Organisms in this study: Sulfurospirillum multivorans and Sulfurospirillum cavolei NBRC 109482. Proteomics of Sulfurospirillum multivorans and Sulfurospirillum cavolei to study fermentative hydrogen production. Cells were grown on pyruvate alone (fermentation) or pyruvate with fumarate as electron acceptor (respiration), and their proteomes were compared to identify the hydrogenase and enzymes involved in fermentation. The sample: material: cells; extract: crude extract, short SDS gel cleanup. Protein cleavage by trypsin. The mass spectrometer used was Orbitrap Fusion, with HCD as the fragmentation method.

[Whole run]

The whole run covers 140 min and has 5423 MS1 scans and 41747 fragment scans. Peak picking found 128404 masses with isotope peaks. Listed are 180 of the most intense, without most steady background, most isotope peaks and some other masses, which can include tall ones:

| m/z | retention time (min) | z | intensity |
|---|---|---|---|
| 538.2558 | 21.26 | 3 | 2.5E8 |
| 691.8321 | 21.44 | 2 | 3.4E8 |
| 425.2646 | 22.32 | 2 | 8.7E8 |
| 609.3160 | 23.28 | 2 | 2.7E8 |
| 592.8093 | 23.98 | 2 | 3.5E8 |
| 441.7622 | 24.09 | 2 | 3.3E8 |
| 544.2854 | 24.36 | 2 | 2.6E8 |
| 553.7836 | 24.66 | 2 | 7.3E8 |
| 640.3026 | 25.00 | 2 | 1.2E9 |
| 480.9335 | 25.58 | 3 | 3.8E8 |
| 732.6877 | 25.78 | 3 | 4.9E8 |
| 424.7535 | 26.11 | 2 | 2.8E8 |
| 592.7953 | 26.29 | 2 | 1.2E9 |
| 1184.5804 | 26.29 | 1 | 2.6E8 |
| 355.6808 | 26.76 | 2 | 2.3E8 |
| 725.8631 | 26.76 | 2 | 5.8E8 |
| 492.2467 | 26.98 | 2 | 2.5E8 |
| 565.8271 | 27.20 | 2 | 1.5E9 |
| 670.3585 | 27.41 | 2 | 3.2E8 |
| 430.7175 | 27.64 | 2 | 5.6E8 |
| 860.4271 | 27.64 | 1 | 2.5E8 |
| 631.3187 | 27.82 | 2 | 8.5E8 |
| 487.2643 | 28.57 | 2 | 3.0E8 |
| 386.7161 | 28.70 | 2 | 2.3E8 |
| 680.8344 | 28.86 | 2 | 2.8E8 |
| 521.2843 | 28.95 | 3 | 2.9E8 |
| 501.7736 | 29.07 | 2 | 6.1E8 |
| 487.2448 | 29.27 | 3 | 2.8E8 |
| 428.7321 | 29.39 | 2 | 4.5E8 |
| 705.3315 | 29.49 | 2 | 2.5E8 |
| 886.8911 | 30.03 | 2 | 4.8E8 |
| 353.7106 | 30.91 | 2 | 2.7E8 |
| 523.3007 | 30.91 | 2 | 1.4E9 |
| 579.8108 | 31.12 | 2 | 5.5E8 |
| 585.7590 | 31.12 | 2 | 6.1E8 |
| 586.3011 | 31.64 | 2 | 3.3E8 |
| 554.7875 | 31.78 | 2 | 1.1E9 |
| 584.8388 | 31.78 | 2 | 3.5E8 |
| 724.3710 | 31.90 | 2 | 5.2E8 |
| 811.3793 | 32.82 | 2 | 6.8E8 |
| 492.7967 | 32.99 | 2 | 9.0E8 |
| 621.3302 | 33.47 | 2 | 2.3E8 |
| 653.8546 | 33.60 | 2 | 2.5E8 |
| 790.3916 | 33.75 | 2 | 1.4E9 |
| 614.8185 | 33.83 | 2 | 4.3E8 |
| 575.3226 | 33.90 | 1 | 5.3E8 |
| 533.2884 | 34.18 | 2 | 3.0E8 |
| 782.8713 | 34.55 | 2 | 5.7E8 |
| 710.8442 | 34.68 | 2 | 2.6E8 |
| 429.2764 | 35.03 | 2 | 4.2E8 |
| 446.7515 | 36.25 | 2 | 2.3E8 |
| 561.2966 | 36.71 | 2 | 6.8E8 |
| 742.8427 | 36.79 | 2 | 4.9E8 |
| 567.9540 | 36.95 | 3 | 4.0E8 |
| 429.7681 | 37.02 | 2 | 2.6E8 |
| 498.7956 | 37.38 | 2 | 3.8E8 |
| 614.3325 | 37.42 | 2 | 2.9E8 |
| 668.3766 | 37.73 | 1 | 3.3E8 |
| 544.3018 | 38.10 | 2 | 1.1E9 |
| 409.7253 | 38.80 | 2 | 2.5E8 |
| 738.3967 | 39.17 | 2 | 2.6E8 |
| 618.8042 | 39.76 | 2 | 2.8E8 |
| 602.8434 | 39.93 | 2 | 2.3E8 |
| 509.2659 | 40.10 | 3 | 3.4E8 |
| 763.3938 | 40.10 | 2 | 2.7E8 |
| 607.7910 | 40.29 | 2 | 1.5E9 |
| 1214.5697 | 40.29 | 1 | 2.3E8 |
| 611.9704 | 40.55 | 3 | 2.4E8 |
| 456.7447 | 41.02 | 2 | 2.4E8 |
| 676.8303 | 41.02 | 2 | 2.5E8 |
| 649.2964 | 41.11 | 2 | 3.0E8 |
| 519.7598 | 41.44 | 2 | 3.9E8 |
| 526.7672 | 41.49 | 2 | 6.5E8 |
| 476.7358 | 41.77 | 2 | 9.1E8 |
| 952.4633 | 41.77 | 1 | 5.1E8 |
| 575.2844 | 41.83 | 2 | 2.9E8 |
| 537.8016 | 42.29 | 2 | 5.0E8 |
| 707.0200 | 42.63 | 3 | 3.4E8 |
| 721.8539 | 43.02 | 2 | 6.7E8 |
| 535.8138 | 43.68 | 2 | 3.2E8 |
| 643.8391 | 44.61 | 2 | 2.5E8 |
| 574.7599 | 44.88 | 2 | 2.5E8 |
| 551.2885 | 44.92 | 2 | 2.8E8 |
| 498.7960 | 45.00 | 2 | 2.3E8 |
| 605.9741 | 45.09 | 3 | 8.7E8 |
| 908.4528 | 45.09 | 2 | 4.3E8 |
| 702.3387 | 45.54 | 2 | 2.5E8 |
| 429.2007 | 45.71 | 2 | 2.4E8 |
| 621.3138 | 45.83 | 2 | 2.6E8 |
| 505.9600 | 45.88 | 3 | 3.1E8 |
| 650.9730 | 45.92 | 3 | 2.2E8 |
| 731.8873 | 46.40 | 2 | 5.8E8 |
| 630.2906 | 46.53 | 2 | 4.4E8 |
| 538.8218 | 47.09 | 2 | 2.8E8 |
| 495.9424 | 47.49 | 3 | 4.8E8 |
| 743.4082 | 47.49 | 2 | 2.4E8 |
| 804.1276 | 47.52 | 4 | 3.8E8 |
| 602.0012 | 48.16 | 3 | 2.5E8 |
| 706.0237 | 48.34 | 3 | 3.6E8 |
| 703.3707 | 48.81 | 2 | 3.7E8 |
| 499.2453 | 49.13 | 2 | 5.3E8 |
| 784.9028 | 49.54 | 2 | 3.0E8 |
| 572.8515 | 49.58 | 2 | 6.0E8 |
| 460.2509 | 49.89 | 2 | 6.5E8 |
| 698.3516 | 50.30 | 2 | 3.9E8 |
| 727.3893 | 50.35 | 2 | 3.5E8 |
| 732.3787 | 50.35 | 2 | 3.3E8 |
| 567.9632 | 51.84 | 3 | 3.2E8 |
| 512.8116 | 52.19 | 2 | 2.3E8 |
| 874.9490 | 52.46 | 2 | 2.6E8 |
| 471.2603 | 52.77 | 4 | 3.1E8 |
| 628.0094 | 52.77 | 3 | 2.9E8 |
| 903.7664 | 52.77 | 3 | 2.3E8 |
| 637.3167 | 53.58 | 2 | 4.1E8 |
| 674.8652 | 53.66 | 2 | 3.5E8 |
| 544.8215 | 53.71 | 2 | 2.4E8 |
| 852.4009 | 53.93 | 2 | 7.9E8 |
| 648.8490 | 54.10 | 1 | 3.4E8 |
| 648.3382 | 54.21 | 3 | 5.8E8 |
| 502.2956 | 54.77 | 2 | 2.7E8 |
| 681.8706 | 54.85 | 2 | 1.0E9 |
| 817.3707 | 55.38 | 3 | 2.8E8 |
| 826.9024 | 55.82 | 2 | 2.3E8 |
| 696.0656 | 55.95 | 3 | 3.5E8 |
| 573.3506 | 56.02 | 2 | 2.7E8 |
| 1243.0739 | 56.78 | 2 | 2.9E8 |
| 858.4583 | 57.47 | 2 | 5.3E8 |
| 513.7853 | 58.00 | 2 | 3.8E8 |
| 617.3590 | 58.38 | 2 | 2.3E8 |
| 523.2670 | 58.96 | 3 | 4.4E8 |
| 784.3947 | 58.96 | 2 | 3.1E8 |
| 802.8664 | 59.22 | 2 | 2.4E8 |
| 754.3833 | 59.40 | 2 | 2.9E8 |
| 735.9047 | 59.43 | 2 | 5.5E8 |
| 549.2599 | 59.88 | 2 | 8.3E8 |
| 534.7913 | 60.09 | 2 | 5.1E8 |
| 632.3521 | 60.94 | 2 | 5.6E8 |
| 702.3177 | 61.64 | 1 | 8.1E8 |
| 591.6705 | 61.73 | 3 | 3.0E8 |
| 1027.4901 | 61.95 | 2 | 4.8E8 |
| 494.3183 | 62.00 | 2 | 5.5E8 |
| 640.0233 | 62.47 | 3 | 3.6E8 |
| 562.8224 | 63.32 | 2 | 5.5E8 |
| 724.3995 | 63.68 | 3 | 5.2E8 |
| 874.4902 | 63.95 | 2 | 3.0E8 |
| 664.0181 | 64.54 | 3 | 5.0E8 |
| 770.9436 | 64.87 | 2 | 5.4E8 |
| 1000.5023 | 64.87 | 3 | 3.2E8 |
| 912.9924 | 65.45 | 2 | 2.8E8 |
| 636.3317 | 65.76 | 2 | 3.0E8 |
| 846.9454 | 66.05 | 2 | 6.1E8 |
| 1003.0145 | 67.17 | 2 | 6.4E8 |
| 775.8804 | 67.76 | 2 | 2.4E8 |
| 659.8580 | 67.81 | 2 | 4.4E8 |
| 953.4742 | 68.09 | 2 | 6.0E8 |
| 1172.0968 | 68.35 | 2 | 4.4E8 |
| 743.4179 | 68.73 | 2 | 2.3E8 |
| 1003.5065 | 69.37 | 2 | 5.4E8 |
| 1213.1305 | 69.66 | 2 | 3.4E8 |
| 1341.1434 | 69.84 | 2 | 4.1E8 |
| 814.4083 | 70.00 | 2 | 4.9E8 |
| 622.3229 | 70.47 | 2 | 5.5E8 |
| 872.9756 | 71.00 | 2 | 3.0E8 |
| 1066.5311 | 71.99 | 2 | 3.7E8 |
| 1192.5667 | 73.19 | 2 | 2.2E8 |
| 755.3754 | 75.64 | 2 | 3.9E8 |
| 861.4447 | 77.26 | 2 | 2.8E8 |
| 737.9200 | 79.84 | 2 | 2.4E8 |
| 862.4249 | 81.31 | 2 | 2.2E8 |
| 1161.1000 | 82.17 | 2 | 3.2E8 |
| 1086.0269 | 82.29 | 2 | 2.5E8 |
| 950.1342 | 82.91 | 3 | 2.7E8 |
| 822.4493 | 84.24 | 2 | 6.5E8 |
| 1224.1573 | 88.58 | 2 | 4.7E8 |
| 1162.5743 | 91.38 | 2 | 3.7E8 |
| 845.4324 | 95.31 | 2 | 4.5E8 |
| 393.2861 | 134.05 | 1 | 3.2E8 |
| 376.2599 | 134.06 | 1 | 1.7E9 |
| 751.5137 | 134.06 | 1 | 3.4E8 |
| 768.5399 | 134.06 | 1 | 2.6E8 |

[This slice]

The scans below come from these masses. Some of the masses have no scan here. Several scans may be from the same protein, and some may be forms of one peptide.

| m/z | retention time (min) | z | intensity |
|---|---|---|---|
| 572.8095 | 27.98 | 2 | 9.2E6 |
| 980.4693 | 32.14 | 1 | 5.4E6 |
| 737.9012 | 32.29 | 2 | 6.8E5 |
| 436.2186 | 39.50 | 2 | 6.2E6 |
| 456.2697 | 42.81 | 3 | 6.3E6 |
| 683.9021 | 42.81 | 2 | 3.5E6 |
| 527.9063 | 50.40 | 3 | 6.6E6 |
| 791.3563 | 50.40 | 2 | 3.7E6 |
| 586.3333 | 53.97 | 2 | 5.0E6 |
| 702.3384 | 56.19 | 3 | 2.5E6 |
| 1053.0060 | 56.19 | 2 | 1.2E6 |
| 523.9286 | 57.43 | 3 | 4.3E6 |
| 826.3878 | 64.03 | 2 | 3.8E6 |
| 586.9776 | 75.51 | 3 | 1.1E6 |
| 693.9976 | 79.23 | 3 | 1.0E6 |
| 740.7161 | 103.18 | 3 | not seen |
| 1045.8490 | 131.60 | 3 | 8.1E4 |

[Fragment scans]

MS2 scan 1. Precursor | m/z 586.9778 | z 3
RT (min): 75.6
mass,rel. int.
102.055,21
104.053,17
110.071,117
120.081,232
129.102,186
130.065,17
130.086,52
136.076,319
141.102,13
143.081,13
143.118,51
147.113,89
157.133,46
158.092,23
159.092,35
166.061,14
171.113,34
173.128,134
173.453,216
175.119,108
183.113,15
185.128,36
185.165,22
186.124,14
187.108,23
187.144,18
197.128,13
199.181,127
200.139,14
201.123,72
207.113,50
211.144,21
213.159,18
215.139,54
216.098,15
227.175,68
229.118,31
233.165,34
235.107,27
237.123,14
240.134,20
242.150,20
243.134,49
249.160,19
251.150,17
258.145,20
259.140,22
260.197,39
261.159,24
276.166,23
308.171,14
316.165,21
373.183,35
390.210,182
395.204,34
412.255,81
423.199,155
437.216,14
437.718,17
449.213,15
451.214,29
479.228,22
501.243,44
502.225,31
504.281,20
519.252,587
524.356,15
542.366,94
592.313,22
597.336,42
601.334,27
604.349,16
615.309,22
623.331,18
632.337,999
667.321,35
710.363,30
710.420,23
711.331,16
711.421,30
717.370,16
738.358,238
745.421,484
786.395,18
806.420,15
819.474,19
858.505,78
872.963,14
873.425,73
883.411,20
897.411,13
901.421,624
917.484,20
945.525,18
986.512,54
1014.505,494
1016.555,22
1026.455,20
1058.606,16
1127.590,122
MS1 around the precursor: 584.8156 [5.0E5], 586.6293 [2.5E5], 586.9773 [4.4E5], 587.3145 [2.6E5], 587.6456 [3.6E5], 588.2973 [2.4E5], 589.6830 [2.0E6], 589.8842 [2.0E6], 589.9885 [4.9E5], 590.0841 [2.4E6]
Assignment: DGIHPFAYLIIENTR
Estimated probability: 99%
Marked peaks:
102.055	imm(E)
110.071	imm(H)
120.081	imm(F)
136.076	imm(Y)
143.118	int GI-CO
158.092	y1-NH3+
171.113	int GI
175.119	y1+
199.181	int LI-CO
207.113	int AY-CO
215.139	int IE-CO
216.098	int NT
227.175	int LI
235.107	int AY
243.134	int IE
251.150	int IH
258.145	a3+
259.140	y2-NH3+
276.166	y2+
308.171	int GIH
316.165	int PFA
373.183	y3-NH3+
390.210	y3+
395.204	a4+
423.199	b4+
451.214	b8++
479.228	int PFAY
501.243	y4-H2O+
502.225	y4-NH3+
519.252	y4+
592.313	int PFAYL
615.309	y5-NH3+
632.337	y5+
667.321	b6+
710.363	a7+
738.358	b7+
745.421	y6+
858.505	y7+
873.425	a8+
883.411	b8-H2O+
901.421	b8+
986.512	a9+
1014.505	b9+
1127.590	b10+

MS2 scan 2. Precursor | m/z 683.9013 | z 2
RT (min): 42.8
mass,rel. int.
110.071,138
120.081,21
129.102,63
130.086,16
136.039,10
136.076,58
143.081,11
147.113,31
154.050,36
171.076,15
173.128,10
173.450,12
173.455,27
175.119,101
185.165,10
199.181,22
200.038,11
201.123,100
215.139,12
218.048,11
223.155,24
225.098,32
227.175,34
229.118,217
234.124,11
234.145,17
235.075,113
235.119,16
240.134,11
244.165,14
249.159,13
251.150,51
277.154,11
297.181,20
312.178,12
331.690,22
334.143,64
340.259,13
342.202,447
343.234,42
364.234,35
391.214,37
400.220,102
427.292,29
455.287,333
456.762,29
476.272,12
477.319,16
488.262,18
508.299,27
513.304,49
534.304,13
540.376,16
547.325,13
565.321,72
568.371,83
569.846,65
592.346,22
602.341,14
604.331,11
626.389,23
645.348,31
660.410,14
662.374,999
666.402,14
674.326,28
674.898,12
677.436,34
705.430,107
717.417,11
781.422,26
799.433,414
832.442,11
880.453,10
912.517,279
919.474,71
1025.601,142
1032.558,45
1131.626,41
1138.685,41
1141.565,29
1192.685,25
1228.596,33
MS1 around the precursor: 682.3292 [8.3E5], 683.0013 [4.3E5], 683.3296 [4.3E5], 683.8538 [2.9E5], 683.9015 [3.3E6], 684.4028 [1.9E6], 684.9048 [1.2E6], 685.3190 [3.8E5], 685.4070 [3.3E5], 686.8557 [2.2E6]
Assignment: DIIILHPGPVHR
Estimated probability: 99%
Marked peaks:
110.071	imm(H)
175.119	y1+
199.181	int II-CO
201.123	a2+
223.155	int LH-CO
227.175	int II
229.118	b2+
235.119	int HP
251.150	int LH
312.178	y2+
331.690	y6++
340.259	int III
342.202	b3+
364.234	int ILH
400.220	y7++
427.292	a4+
455.287	b4+
456.762	y8++
477.319	int IILH
488.262	int PGPVH
508.299	y4+
513.304	y9++
540.376	a5+
565.321	y5+
568.371	b5+
569.846	y10++
626.389	y11++
645.348	y6-NH3+
662.374	y6+
674.898	parent-H2O++
677.436	a6+
705.430	b6+
799.433	y7+
912.517	y8+
1025.601	y9+
1138.685	y10+
1192.685	b11+

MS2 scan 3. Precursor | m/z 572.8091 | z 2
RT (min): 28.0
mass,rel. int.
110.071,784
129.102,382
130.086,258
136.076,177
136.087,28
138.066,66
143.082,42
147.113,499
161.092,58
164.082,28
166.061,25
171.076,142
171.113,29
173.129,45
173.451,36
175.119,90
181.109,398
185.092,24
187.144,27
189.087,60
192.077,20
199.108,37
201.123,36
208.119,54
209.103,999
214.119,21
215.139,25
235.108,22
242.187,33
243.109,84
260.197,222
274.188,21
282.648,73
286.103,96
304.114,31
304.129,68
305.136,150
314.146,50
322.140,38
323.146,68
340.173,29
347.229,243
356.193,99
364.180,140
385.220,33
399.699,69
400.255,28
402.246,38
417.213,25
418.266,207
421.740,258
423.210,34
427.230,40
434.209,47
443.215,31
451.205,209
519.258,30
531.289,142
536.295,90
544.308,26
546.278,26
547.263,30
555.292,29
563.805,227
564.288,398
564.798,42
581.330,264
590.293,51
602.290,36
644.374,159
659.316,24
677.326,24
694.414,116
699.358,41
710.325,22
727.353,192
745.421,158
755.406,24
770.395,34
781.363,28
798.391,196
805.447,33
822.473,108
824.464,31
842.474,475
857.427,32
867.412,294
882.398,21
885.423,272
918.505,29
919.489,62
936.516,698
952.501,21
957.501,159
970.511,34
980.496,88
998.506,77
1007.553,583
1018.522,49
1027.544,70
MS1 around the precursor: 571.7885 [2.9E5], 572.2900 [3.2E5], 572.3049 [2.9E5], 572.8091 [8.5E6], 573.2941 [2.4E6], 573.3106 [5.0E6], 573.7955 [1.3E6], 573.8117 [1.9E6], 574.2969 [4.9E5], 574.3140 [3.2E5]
Assignment: HANQIYASLK
Estimated probability: 99%
Marked peaks:
110.071	imm(H)
129.102	y1-H2O+
130.086	y1-NH3+
136.076	imm(Y)
147.113	y1+
173.129	int SL-CO
181.109	a2+
201.123	int SL
209.103	b2+
235.108	int YA
242.187	y2-H2O+
243.109	int NQ
260.197	y2+
282.648	b5++
304.129	int YAS-H2O
305.136	b3-H2O+
314.146	int ANQ
322.140	int YAS
323.146	b3+
347.229	y3+
356.193	int NQI
364.180	b6++
399.699	b7++
400.255	y4-H2O+
418.266	y4+
423.210	a4+
427.230	int ANQI
434.209	b8-H2O++
443.215	b8++
451.205	b4+
519.258	int NQIY
536.295	a5+
546.278	b5-H2O+
547.263	b5-NH3+
563.805	parent-H2O++
564.288	b5+
581.330	y5+
694.414	y6+
699.358	a6+
710.325	b6-NH3+
727.353	b6+
770.395	a7+
781.363	b7-NH3+
798.391	b7+
805.447	y7-NH3+
822.473	y7+
857.427	a8+
867.412	b8-H2O+
885.423	b8+
918.505	y8-H2O+
919.489	y8-NH3+
936.516	y8+
970.511	a9+
980.496	b9-H2O+
998.506	b9+
1007.553	y9+
Looks chimeric with: STDPTLEQVR, 2+, precursor 573.29. Ions: y1+ 175.119, b2+ 189.087, y2+ 274.188, b3+ 304.114, y3+ 402.246, y4+ 531.289, y5+ 644.374, y6+ 745.421, y7+ 842.474, y8+ 957.501

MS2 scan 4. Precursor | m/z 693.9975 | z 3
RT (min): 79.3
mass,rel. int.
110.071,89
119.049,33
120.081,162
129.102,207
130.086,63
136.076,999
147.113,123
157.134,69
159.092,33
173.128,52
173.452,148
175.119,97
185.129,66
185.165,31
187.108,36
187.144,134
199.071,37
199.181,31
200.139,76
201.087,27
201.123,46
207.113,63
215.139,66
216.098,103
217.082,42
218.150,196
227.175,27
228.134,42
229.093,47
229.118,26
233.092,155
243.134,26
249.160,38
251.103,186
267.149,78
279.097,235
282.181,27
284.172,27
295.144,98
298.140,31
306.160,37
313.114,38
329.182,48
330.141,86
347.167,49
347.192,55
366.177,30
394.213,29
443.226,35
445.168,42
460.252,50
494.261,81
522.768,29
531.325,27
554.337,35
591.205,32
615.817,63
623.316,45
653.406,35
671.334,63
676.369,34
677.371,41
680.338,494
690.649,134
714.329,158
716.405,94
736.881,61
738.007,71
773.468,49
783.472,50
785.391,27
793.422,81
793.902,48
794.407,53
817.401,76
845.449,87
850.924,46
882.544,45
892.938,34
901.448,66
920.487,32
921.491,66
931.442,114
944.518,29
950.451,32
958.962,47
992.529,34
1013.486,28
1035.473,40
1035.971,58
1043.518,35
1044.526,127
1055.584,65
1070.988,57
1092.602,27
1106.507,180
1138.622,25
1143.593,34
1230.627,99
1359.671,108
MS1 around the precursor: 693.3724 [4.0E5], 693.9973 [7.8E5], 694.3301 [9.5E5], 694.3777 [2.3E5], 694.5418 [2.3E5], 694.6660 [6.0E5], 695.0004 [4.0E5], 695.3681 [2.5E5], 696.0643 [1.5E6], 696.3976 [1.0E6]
Assignment: YDTNNIESVLNHWFEAK
Estimated probability: 99%
Marked peaks:
110.071	imm(H)
120.081	imm(F)
129.102	y1-H2O+
130.086	y1-NH3+
136.076	imm(Y)
147.113	y1+
159.092	imm(W)
187.108	int SV
199.071	int DT-H2O
200.139	y2-H2O+
201.087	int EA
201.123	y2-NH3+
215.139	int IE-CO
216.098	int TN
217.082	int DT
218.150	y2+
228.134	int NI
229.093	int NN
243.134	int IE
251.103	a2+
279.097	b2+
329.182	y3-H2O+
330.141	int TNN
347.192	y3+
443.226	int TNNI
445.168	int DTNN
494.261	y4+
522.768	y8++
591.205	b5-NH3+
615.817	y10++
671.334	y11-H2O++
680.338	y5+
736.881	y12++
785.391	y13-NH3++
793.902	y13++
794.407	y13++ iso1
817.401	y6+
850.924	y14++
892.938	y15-NH3++
901.448	y15++
931.442	y7+
950.451	y16-NH3++
958.962	y16++
1044.526	y8+
1143.593	y9+
1230.627	y10+
1359.671	y11+

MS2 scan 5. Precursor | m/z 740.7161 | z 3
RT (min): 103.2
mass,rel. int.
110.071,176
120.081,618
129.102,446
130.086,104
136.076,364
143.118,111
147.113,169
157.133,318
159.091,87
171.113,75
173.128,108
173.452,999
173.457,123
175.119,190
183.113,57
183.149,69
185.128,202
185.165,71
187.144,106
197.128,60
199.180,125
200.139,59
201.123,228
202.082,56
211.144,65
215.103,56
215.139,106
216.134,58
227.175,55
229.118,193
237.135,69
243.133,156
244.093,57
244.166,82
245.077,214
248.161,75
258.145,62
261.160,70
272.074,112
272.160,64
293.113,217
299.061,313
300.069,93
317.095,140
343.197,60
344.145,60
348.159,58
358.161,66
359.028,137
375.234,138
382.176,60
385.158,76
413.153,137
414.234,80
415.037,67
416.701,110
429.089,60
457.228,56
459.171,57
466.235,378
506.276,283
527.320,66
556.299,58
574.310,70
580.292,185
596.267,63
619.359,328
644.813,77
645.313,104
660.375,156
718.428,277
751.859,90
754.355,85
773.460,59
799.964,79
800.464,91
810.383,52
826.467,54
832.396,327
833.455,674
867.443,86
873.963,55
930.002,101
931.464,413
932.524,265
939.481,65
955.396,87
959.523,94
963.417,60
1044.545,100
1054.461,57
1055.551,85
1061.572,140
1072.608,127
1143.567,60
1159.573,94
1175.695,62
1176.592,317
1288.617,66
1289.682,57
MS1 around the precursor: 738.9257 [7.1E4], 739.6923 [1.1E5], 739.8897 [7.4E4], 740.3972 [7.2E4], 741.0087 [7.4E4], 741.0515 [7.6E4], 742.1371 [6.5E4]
Assignment: VHHSIEEVIDEVDVIMSLR
Estimated probability: 99%
Marked peaks:
110.071	imm(H)
175.119	y1+
237.135	b2+
344.145	int DEV
358.161	int EEV
375.234	y3+
416.701	b7++
457.228	b8-H2O++
459.171	int DEVD
466.235	b8++
506.276	y4+
556.299	b5-H2O+
574.310	b5+
580.292	b10++
619.359	y5+
644.813	b11++
645.313	b11++ iso1
718.428	y6+
751.859	b13++
832.396	b7+
833.455	y7+
931.464	b8+
932.524	y8+
1044.545	b9+
1061.572	y9+
1159.573	b10+
1176.592	y10+
1288.617	b11+
1289.682	y11+

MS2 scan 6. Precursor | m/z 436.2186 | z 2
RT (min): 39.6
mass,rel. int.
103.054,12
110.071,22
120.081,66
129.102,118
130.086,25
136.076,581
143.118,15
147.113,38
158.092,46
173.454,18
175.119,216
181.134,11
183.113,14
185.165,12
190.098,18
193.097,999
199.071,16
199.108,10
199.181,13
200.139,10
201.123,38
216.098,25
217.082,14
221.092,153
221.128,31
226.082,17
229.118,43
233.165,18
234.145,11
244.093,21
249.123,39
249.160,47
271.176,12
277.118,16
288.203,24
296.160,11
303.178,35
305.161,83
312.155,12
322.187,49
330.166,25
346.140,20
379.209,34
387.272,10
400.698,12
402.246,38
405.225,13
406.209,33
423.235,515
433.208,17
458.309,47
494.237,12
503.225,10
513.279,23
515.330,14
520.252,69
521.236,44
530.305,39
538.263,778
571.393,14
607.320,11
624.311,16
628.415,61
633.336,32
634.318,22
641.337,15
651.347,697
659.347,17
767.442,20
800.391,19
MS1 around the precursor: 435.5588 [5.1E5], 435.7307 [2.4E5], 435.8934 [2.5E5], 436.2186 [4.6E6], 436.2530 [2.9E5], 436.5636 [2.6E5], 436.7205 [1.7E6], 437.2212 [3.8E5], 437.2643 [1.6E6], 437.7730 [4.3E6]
Assignment: GYIDTFR
Estimated probability: 99%
Marked peaks:
120.081	imm(F)
136.076	imm(Y)
158.092	y1-NH3+
175.119	y1+
193.097	a2+
199.071	int DT-H2O
201.123	int ID-CO
217.082	int DT
221.092	b2+
221.128	int TF-CO
229.118	int ID
249.123	int TF
305.161	y2-NH3+
312.155	int IDT-H2O
322.187	y2+
330.166	int IDT
405.225	y3-H2O+
406.209	y3-NH3+
423.235	y3+
520.252	y4-H2O+
521.236	y4-NH3+
538.263	y4+
633.336	y5-H2O+
634.318	y5-NH3+
651.347	y5+

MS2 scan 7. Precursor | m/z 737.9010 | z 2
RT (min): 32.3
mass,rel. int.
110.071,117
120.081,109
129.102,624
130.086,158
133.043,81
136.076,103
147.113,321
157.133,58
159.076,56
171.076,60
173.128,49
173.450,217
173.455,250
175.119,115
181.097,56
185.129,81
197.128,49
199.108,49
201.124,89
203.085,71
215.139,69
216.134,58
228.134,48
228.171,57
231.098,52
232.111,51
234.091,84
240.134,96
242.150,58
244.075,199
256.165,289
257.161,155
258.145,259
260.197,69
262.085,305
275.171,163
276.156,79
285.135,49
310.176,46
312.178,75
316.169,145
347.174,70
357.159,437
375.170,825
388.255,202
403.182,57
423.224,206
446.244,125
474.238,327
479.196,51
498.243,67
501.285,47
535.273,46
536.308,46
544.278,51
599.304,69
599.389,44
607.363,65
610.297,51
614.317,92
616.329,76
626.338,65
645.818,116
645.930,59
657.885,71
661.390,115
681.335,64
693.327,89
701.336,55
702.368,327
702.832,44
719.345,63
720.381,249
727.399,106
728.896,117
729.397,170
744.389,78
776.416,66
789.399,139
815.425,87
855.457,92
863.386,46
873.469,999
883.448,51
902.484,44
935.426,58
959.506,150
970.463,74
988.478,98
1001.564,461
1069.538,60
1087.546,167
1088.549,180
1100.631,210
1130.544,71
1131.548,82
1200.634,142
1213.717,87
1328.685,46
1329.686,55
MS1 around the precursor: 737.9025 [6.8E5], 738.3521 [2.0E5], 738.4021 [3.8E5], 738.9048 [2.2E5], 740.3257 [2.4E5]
Assignment: C(cam)TLVKPDSSVLQK
Estimated probability: 99%
Marked peaks:
129.102	y1-H2O+
130.086	y1-NH3+
133.043	a1+
147.113	y1+
197.128	int TL-H2O
215.139	int TL
228.171	int VK
234.091	a2+
242.150	int LQ
244.075	b2-H2O+
257.161	y2-H2O+
258.145	y2-NH3+
262.085	b2+
275.171	y2+
347.174	a3+
357.159	b3-H2O+
375.170	b3+
388.255	y3+
446.244	a4+
474.238	b4+
501.285	y9++
535.273	b10-H2O++
544.278	b10++
599.304	int PDSSVL
607.363	y11++
657.885	y12++
661.390	y6+
728.896	parent-H2O++
729.397	parent-H2O++ iso1
776.416	y7+
855.457	y8-H2O+
873.469	y8+
970.463	b9-H2O+
988.478	b9+
1001.564	y9+
1069.538	b10-H2O+
1087.546	b10+
1088.549	b10+ iso1
1100.631	y10+
1200.634	b11+
1213.717	y11+
1328.685	b12+
1329.686	b12+ iso1

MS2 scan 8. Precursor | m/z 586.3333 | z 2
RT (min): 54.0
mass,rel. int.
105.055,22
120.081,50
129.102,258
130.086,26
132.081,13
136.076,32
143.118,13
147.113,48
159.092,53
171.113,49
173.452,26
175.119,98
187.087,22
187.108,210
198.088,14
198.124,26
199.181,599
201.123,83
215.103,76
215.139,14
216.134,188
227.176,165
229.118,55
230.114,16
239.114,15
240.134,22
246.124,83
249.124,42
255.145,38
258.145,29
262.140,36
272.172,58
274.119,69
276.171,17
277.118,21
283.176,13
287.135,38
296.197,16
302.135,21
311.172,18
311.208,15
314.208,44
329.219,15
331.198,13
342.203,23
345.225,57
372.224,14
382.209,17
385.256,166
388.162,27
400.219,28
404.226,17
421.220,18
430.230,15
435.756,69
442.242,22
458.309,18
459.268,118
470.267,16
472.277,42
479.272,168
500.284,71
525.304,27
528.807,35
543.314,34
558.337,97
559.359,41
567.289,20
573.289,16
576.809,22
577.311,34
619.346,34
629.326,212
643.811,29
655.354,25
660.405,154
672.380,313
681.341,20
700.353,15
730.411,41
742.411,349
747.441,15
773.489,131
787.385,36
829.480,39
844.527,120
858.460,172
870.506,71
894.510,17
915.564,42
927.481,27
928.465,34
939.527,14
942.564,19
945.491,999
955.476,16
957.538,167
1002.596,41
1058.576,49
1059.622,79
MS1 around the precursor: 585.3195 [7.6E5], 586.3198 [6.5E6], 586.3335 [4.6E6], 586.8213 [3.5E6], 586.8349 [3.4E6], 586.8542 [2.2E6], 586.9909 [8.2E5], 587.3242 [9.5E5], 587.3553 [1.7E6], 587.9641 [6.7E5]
Assignment: LISWNVNGIR
Estimated probability: 99%
Marked peaks:
143.118	int GI-CO
159.092	imm(W)
171.113	int GI
175.119	y1+
199.181	a2+
201.123	int IS
227.176	b2+
246.124	int SW-CO
274.119	int SW
296.197	b3-H2O+
314.208	b3+
345.225	y3+
388.162	int SWN
421.220	y7-NH3++
442.242	y4-NH3+
459.268	y4+
500.284	b4+
558.337	y5+
655.354	y6-NH3+
672.380	y6+
858.460	y7+
927.481	y8-H2O+
928.465	y8-NH3+
945.491	y8+
1058.576	y9+

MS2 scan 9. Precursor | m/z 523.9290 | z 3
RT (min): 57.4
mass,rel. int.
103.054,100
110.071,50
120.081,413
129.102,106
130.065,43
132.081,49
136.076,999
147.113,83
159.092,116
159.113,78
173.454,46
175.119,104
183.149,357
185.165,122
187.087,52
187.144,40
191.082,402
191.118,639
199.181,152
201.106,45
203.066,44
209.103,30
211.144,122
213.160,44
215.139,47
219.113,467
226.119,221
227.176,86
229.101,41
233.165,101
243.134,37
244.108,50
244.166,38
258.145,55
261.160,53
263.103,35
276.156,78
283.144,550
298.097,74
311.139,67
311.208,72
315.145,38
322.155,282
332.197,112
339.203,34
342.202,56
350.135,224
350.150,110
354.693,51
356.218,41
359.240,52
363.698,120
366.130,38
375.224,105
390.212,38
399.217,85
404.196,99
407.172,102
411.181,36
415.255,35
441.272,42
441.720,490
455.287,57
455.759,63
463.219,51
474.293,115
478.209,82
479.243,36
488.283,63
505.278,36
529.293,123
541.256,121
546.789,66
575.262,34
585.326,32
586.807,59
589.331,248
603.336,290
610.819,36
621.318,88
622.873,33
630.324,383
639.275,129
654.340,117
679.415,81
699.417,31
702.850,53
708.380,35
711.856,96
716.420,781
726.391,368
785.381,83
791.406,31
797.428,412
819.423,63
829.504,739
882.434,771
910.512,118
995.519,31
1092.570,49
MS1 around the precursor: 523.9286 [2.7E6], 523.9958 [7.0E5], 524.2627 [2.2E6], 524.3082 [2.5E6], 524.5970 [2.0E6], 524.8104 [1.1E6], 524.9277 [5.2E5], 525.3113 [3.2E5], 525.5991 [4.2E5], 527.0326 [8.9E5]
Assignment: FYSDFLAHTEALR
Estimated probability: 99%
Marked peaks:
110.071	imm(H)
120.081	imm(F)
136.076	imm(Y)
175.119	y1+
283.144	a2+
311.139	b2+
332.197	int FLA
350.135	int SDF
354.693	y6-H2O++
359.240	y3+
363.698	y6++
366.130	int YSD
390.212	y7-H2O++
399.217	y7++
455.759	y8++
463.219	int SDFL
488.283	y4+
529.293	y9++
586.807	y10++
589.331	y5+
621.318	y11-H2O++
630.324	y11++
702.850	y12-H2O++
708.380	y6-H2O+
711.856	y12++
726.391	y6+
797.428	y7+
910.512	y8+

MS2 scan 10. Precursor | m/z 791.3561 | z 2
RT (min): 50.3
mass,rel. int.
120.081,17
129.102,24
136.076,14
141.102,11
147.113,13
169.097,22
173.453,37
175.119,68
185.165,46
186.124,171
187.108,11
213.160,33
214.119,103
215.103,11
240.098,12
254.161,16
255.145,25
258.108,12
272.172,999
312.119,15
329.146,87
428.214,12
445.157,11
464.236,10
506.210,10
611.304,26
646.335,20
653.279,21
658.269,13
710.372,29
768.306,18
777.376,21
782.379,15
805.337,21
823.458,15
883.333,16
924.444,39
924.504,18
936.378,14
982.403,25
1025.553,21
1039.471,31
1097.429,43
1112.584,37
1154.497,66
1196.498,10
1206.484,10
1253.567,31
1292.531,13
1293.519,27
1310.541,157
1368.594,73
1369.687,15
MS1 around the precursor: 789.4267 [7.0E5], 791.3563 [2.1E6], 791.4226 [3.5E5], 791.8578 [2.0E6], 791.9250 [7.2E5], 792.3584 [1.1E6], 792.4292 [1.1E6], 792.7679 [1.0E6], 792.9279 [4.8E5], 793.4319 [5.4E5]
Assignment: NVDVDDFMMKDPR
Estimated probability: 99%
Marked peaks:
120.081	imm(F)
175.119	y1+
186.124	a2+
187.108	int VD-CO
214.119	b2+
215.103	int VD
254.161	y2-H2O+
255.145	y2-NH3+
272.172	y2+
312.119	b3-NH3+
329.146	b3+
428.214	b4+
445.157	int DVDD
506.210	int MMKD
646.335	y5+
658.269	b6+
777.376	y6+
805.337	b7+
924.444	y7+
936.378	b8+
1039.471	y8+
1154.497	y9+
1253.567	y10+
1292.531	b11-H2O+
1293.519	b11-NH3+
1310.541	b11+
1368.594	y11+
Looks chimeric with: LVEQSTTIVFDTTK, 2+, precursor 791.42. Ions: y1+ 147.113, b2+ 213.160, y4+ 464.236, y5+ 611.304, y6+ 710.372, y7+ 823.458, y8+ 924.504, y9+ 1025.553, y10+ 1112.584, y12+ 1369.687

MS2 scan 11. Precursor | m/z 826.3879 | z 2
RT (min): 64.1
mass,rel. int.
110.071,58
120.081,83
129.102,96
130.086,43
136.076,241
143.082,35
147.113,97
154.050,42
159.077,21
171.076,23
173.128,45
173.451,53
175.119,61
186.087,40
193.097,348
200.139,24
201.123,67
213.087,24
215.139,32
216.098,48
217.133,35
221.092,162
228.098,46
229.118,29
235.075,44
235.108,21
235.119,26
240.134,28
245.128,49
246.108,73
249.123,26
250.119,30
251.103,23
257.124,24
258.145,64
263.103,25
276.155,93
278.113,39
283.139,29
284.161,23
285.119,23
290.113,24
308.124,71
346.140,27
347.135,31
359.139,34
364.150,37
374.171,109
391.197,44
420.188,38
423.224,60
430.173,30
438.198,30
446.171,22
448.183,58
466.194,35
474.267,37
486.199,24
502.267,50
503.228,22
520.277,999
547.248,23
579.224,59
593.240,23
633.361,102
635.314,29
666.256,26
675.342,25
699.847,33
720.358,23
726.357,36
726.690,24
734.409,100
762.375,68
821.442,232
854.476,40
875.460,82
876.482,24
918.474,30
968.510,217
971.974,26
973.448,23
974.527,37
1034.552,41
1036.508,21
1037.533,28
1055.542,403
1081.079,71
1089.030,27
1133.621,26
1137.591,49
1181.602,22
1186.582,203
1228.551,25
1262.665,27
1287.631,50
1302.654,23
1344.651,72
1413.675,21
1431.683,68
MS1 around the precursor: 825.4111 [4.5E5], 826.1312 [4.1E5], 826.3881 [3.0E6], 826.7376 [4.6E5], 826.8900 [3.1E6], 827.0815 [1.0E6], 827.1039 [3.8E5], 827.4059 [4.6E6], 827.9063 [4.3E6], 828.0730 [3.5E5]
Assignment: GYSGTMSFSTLPFEK
Estimated probability: 99%
Marked peaks:
120.081	imm(F)
129.102	y1-H2O+
130.086	y1-NH3+
136.076	imm(Y)
147.113	y1+
159.077	int GT
193.097	a2+
215.139	int TL
217.133	int PF-CO
221.092	b2+
228.098	int SGT-H2O
235.108	int SF
245.128	int PF
246.108	int SGT
251.103	int YS
258.145	y2-H2O+
276.155	y2+
290.113	b3-H2O+
308.124	b3+
347.135	b4-H2O+
374.171	int PFE
423.224	y3+
438.198	a5+
448.183	b5-H2O+
466.194	b5+
502.267	y4-H2O+
520.277	y4+
579.224	b6-H2O+
633.361	y5+
635.314	y11-H2O++
666.256	b7-H2O+
734.409	y6+
821.442	y7+
968.510	y8+
1037.533	y9-H2O+
1055.542	y9+
1186.582	y10+
1287.631	y11+
1344.651	y12+
1413.675	y13-H2O+
1431.683	y13+
Looks chimeric with: NYLEVGTPVVESAFK, 2+, precursor 826.93. Ions: b2+ 278.113, b3+ 391.197, y8+ 876.482, y10+ 1034.552, y11+ 1133.621, y12+ 1262.665

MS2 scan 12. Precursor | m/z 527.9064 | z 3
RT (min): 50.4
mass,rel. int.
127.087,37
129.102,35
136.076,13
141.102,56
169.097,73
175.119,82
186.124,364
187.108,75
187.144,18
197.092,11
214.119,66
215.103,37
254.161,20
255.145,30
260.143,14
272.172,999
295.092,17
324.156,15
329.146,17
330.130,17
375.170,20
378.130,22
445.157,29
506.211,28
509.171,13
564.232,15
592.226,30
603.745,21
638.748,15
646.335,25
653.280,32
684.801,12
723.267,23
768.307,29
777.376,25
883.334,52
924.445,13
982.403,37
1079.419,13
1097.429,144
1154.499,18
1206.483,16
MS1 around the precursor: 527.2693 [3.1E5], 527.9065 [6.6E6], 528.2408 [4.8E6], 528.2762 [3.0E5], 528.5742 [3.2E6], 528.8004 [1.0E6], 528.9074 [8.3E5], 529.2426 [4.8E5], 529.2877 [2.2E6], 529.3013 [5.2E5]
Same neutral mass as scan 10, at another charge and at about the same time. Shared peaks include that scan's b2+, b3+, y1+, y2+, y5+, y6+, y7+ and y9+.
Assignment: NVDVDDFMMKDPR
Estimated probability: 99%
Marked peaks:
175.119	y1+
186.124	a2+
187.108	int VD-CO
197.092	b2-NH3+
214.119	b2+
215.103	int VD
254.161	y2-H2O+
255.145	y2-NH3+
260.143	int MK
272.172	y2+
329.146	b3+
330.130	int DVD
375.170	int MKD
378.130	int DDF
445.157	int DVDD
506.211	int MMKD
509.171	int DDFM
646.335	y5+
684.801	y11++
777.376	y6+
924.445	y7+
1154.499	y9+

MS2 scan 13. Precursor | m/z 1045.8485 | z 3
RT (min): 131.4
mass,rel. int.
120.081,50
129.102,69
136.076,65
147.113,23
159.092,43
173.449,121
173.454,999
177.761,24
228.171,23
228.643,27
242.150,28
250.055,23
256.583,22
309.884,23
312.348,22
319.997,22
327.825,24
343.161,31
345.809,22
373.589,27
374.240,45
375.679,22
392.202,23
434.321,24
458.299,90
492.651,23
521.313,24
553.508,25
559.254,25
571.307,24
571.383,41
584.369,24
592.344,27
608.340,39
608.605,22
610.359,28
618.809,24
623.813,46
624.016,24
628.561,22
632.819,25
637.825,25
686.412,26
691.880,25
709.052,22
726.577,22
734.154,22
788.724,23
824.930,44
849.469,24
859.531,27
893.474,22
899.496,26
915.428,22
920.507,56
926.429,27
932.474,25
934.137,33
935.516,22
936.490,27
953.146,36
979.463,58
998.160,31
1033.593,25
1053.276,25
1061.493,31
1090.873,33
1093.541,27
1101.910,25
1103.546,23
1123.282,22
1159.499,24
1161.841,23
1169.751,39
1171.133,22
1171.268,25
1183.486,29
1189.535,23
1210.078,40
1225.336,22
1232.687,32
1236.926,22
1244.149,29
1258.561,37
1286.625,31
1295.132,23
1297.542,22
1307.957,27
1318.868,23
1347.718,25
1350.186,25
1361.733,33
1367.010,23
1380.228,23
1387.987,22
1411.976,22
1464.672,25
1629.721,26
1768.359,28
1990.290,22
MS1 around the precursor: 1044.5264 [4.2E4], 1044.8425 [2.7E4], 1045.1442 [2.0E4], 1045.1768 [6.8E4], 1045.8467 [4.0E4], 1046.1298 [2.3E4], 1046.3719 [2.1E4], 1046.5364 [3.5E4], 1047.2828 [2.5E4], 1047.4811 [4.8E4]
Assignment: not identified

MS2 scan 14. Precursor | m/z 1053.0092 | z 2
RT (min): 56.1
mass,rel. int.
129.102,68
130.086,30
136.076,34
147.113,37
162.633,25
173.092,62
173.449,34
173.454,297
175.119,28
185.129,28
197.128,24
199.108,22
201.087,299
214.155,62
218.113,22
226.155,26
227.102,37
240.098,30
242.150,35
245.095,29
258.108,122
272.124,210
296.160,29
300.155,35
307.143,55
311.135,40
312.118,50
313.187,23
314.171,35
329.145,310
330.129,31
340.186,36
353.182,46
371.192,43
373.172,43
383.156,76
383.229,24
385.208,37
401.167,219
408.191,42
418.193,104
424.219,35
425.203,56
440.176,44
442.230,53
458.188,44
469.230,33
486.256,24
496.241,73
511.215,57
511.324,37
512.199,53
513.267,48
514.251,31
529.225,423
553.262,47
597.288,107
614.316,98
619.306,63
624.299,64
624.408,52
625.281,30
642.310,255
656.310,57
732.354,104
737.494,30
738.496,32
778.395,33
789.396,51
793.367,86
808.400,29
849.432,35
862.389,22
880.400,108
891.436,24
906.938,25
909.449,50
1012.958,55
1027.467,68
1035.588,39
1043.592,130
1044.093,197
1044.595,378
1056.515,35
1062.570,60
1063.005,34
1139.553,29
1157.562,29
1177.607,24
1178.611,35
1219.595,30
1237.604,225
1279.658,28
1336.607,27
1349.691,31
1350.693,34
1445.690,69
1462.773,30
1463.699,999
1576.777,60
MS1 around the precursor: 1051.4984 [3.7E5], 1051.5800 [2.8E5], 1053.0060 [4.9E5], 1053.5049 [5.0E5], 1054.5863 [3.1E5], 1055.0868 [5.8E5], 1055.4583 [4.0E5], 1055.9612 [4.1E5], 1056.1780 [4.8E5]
Assignment: AEAEQIPEPLFSHTFTC(cam)K
Estimated probability: 99%
Marked peaks:
129.102	y1-H2O+
130.086	y1-NH3+
147.113	y1+
173.092	a2+
199.108	int PE-CO
201.087	b2+
214.155	int QI-CO
227.102	int PE
240.098	int EQ-H2O
242.150	int QI
258.108	int EQ
272.124	b3+
307.143	y2+
311.135	int AEQ-H2O
312.118	int EAE-H2O
329.145	int AEQ
330.129	int EAE
340.186	int IPE
353.182	int EQI-H2O
371.192	int EQI
373.172	a4+
383.156	b4-H2O+
401.167	b4+
408.191	y3+
442.230	int AEQI
458.188	int EAEQ
511.215	b5-H2O+
512.199	b5-NH3+
529.225	b5+
614.316	a6+
619.306	y10++
624.299	b6-H2O+
625.281	b6-NH3+
642.310	b6+
656.310	y5+
732.354	y12++
793.367	y6+
862.389	y7-H2O+
880.400	y7+
1027.467	y8+
1219.595	y10-H2O+
1237.604	y10+
1445.690	y12-H2O+
1463.699	y12+
1576.777	y13+

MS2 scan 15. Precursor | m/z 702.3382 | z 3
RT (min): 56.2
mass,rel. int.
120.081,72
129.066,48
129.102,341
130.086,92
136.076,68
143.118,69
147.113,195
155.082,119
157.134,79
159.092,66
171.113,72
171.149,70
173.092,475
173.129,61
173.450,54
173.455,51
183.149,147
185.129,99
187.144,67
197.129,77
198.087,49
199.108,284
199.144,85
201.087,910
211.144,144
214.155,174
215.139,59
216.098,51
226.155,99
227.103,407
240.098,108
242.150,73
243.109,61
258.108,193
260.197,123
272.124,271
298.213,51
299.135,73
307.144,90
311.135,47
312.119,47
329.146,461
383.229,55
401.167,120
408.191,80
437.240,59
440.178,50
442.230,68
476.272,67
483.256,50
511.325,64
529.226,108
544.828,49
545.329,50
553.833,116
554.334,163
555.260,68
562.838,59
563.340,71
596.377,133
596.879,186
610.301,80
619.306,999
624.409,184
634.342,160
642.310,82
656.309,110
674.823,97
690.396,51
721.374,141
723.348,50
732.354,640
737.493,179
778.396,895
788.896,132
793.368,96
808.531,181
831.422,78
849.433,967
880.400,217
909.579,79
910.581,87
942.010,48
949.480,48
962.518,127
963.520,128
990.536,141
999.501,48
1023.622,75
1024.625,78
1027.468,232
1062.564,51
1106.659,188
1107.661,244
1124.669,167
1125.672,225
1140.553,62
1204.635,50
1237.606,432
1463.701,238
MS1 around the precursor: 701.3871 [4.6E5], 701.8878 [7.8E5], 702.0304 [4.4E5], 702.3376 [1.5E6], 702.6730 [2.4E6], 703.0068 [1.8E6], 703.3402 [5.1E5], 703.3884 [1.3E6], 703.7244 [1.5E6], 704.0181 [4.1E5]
Same neutral mass as scan 14, at another charge and at about the same time. Recurring here: that scan's y5+, y6+, y7+, y8+, y10+, y10++, y12+ and y12++.
Assignment: AEAEQIPEPLFSHTFTC(cam)K
Estimated probability: 99%
Marked peaks:
120.081	imm(F)
129.102	y1-H2O+
130.086	y1-NH3+
147.113	y1+
173.092	a2+
201.087	b2+
272.124	b3+
307.144	y2+
311.135	int AEQ-H2O
329.146	int AEQ
401.167	b4+
408.191	y3+
437.240	int IPEP
442.230	int AEQI
529.226	b5+
555.260	y4+
610.301	y10-H2O++
619.306	y10++
642.310	b6+
656.309	y5+
674.823	y11-H2O++
723.348	y12-H2O++
732.354	y12++
788.896	y13++
793.368	y6+
880.400	y7+
1027.468	y8+
1140.553	y9+
1237.606	y10+
1463.701	y12+

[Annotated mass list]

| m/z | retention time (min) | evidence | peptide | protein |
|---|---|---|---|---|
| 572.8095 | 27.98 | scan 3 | HANQIYASLK | pyrB |
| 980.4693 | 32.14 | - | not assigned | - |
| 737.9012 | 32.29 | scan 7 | C(cam)TLVKPDSSVLQK | Apea-like HEPN domain-containing protein (A0AA86AMU0) |
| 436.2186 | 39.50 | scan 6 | GYIDTFR | exoA |
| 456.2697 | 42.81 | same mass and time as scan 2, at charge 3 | DIIILHPGPVHR | pyrB |
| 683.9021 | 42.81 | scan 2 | DIIILHPGPVHR | pyrB |
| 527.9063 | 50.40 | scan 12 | NVDVDDFMMKDPR | pyrB |
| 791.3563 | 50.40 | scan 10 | NVDVDDFMMKDPR | pyrB |
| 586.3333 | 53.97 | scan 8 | LISWNVNGIR | exoA |
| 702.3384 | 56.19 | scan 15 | AEAEQIPEPLFSHTFTC(cam)K | exoA |
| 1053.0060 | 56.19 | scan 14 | AEAEQIPEPLFSHTFTC(cam)K | exoA |
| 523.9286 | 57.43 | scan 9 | FYSDFLAHTEALR | exoA |
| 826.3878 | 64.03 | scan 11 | GYSGTMSFSTLPFEK | exoA |
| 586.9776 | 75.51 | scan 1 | DGIHPFAYLIIENTR | Apea-like HEPN domain-containing protein (A0AA86AMU0) |
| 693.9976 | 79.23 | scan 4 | YDTNNIESVLNHWFEAK | Apea-like HEPN domain-containing protein (A0AA86AMU0) |
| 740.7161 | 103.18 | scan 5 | VHHSIEEVIDEVDVIMSLR | pyrB |
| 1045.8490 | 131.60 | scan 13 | not assigned | - |

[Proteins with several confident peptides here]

- Scans 1, 4 and 7: 3 peptides of Apea-like HEPN domain-containing protein (SMUL_1241, A0AA86AMU0). These scans cover residues 30-42, 71-85 and 215-231 of its 398 residues.
- Scans 2, 3, 5, 10 and 12: 4 peptides of Aspartate carbamoyltransferase (pyrB, A0AA86AMS3). These scans cover residues 192-210, 216-225 and 242-266 of its 290 residues.
- Scans 6, 8, 9, 11, 14 and 15: 5 peptides of Exodeoxyribonuclease III (exoA, A0AA86AMA3). These scans cover residues 3-12, 38-55, 64-78, 124-136 and 184-190 of its 254 residues.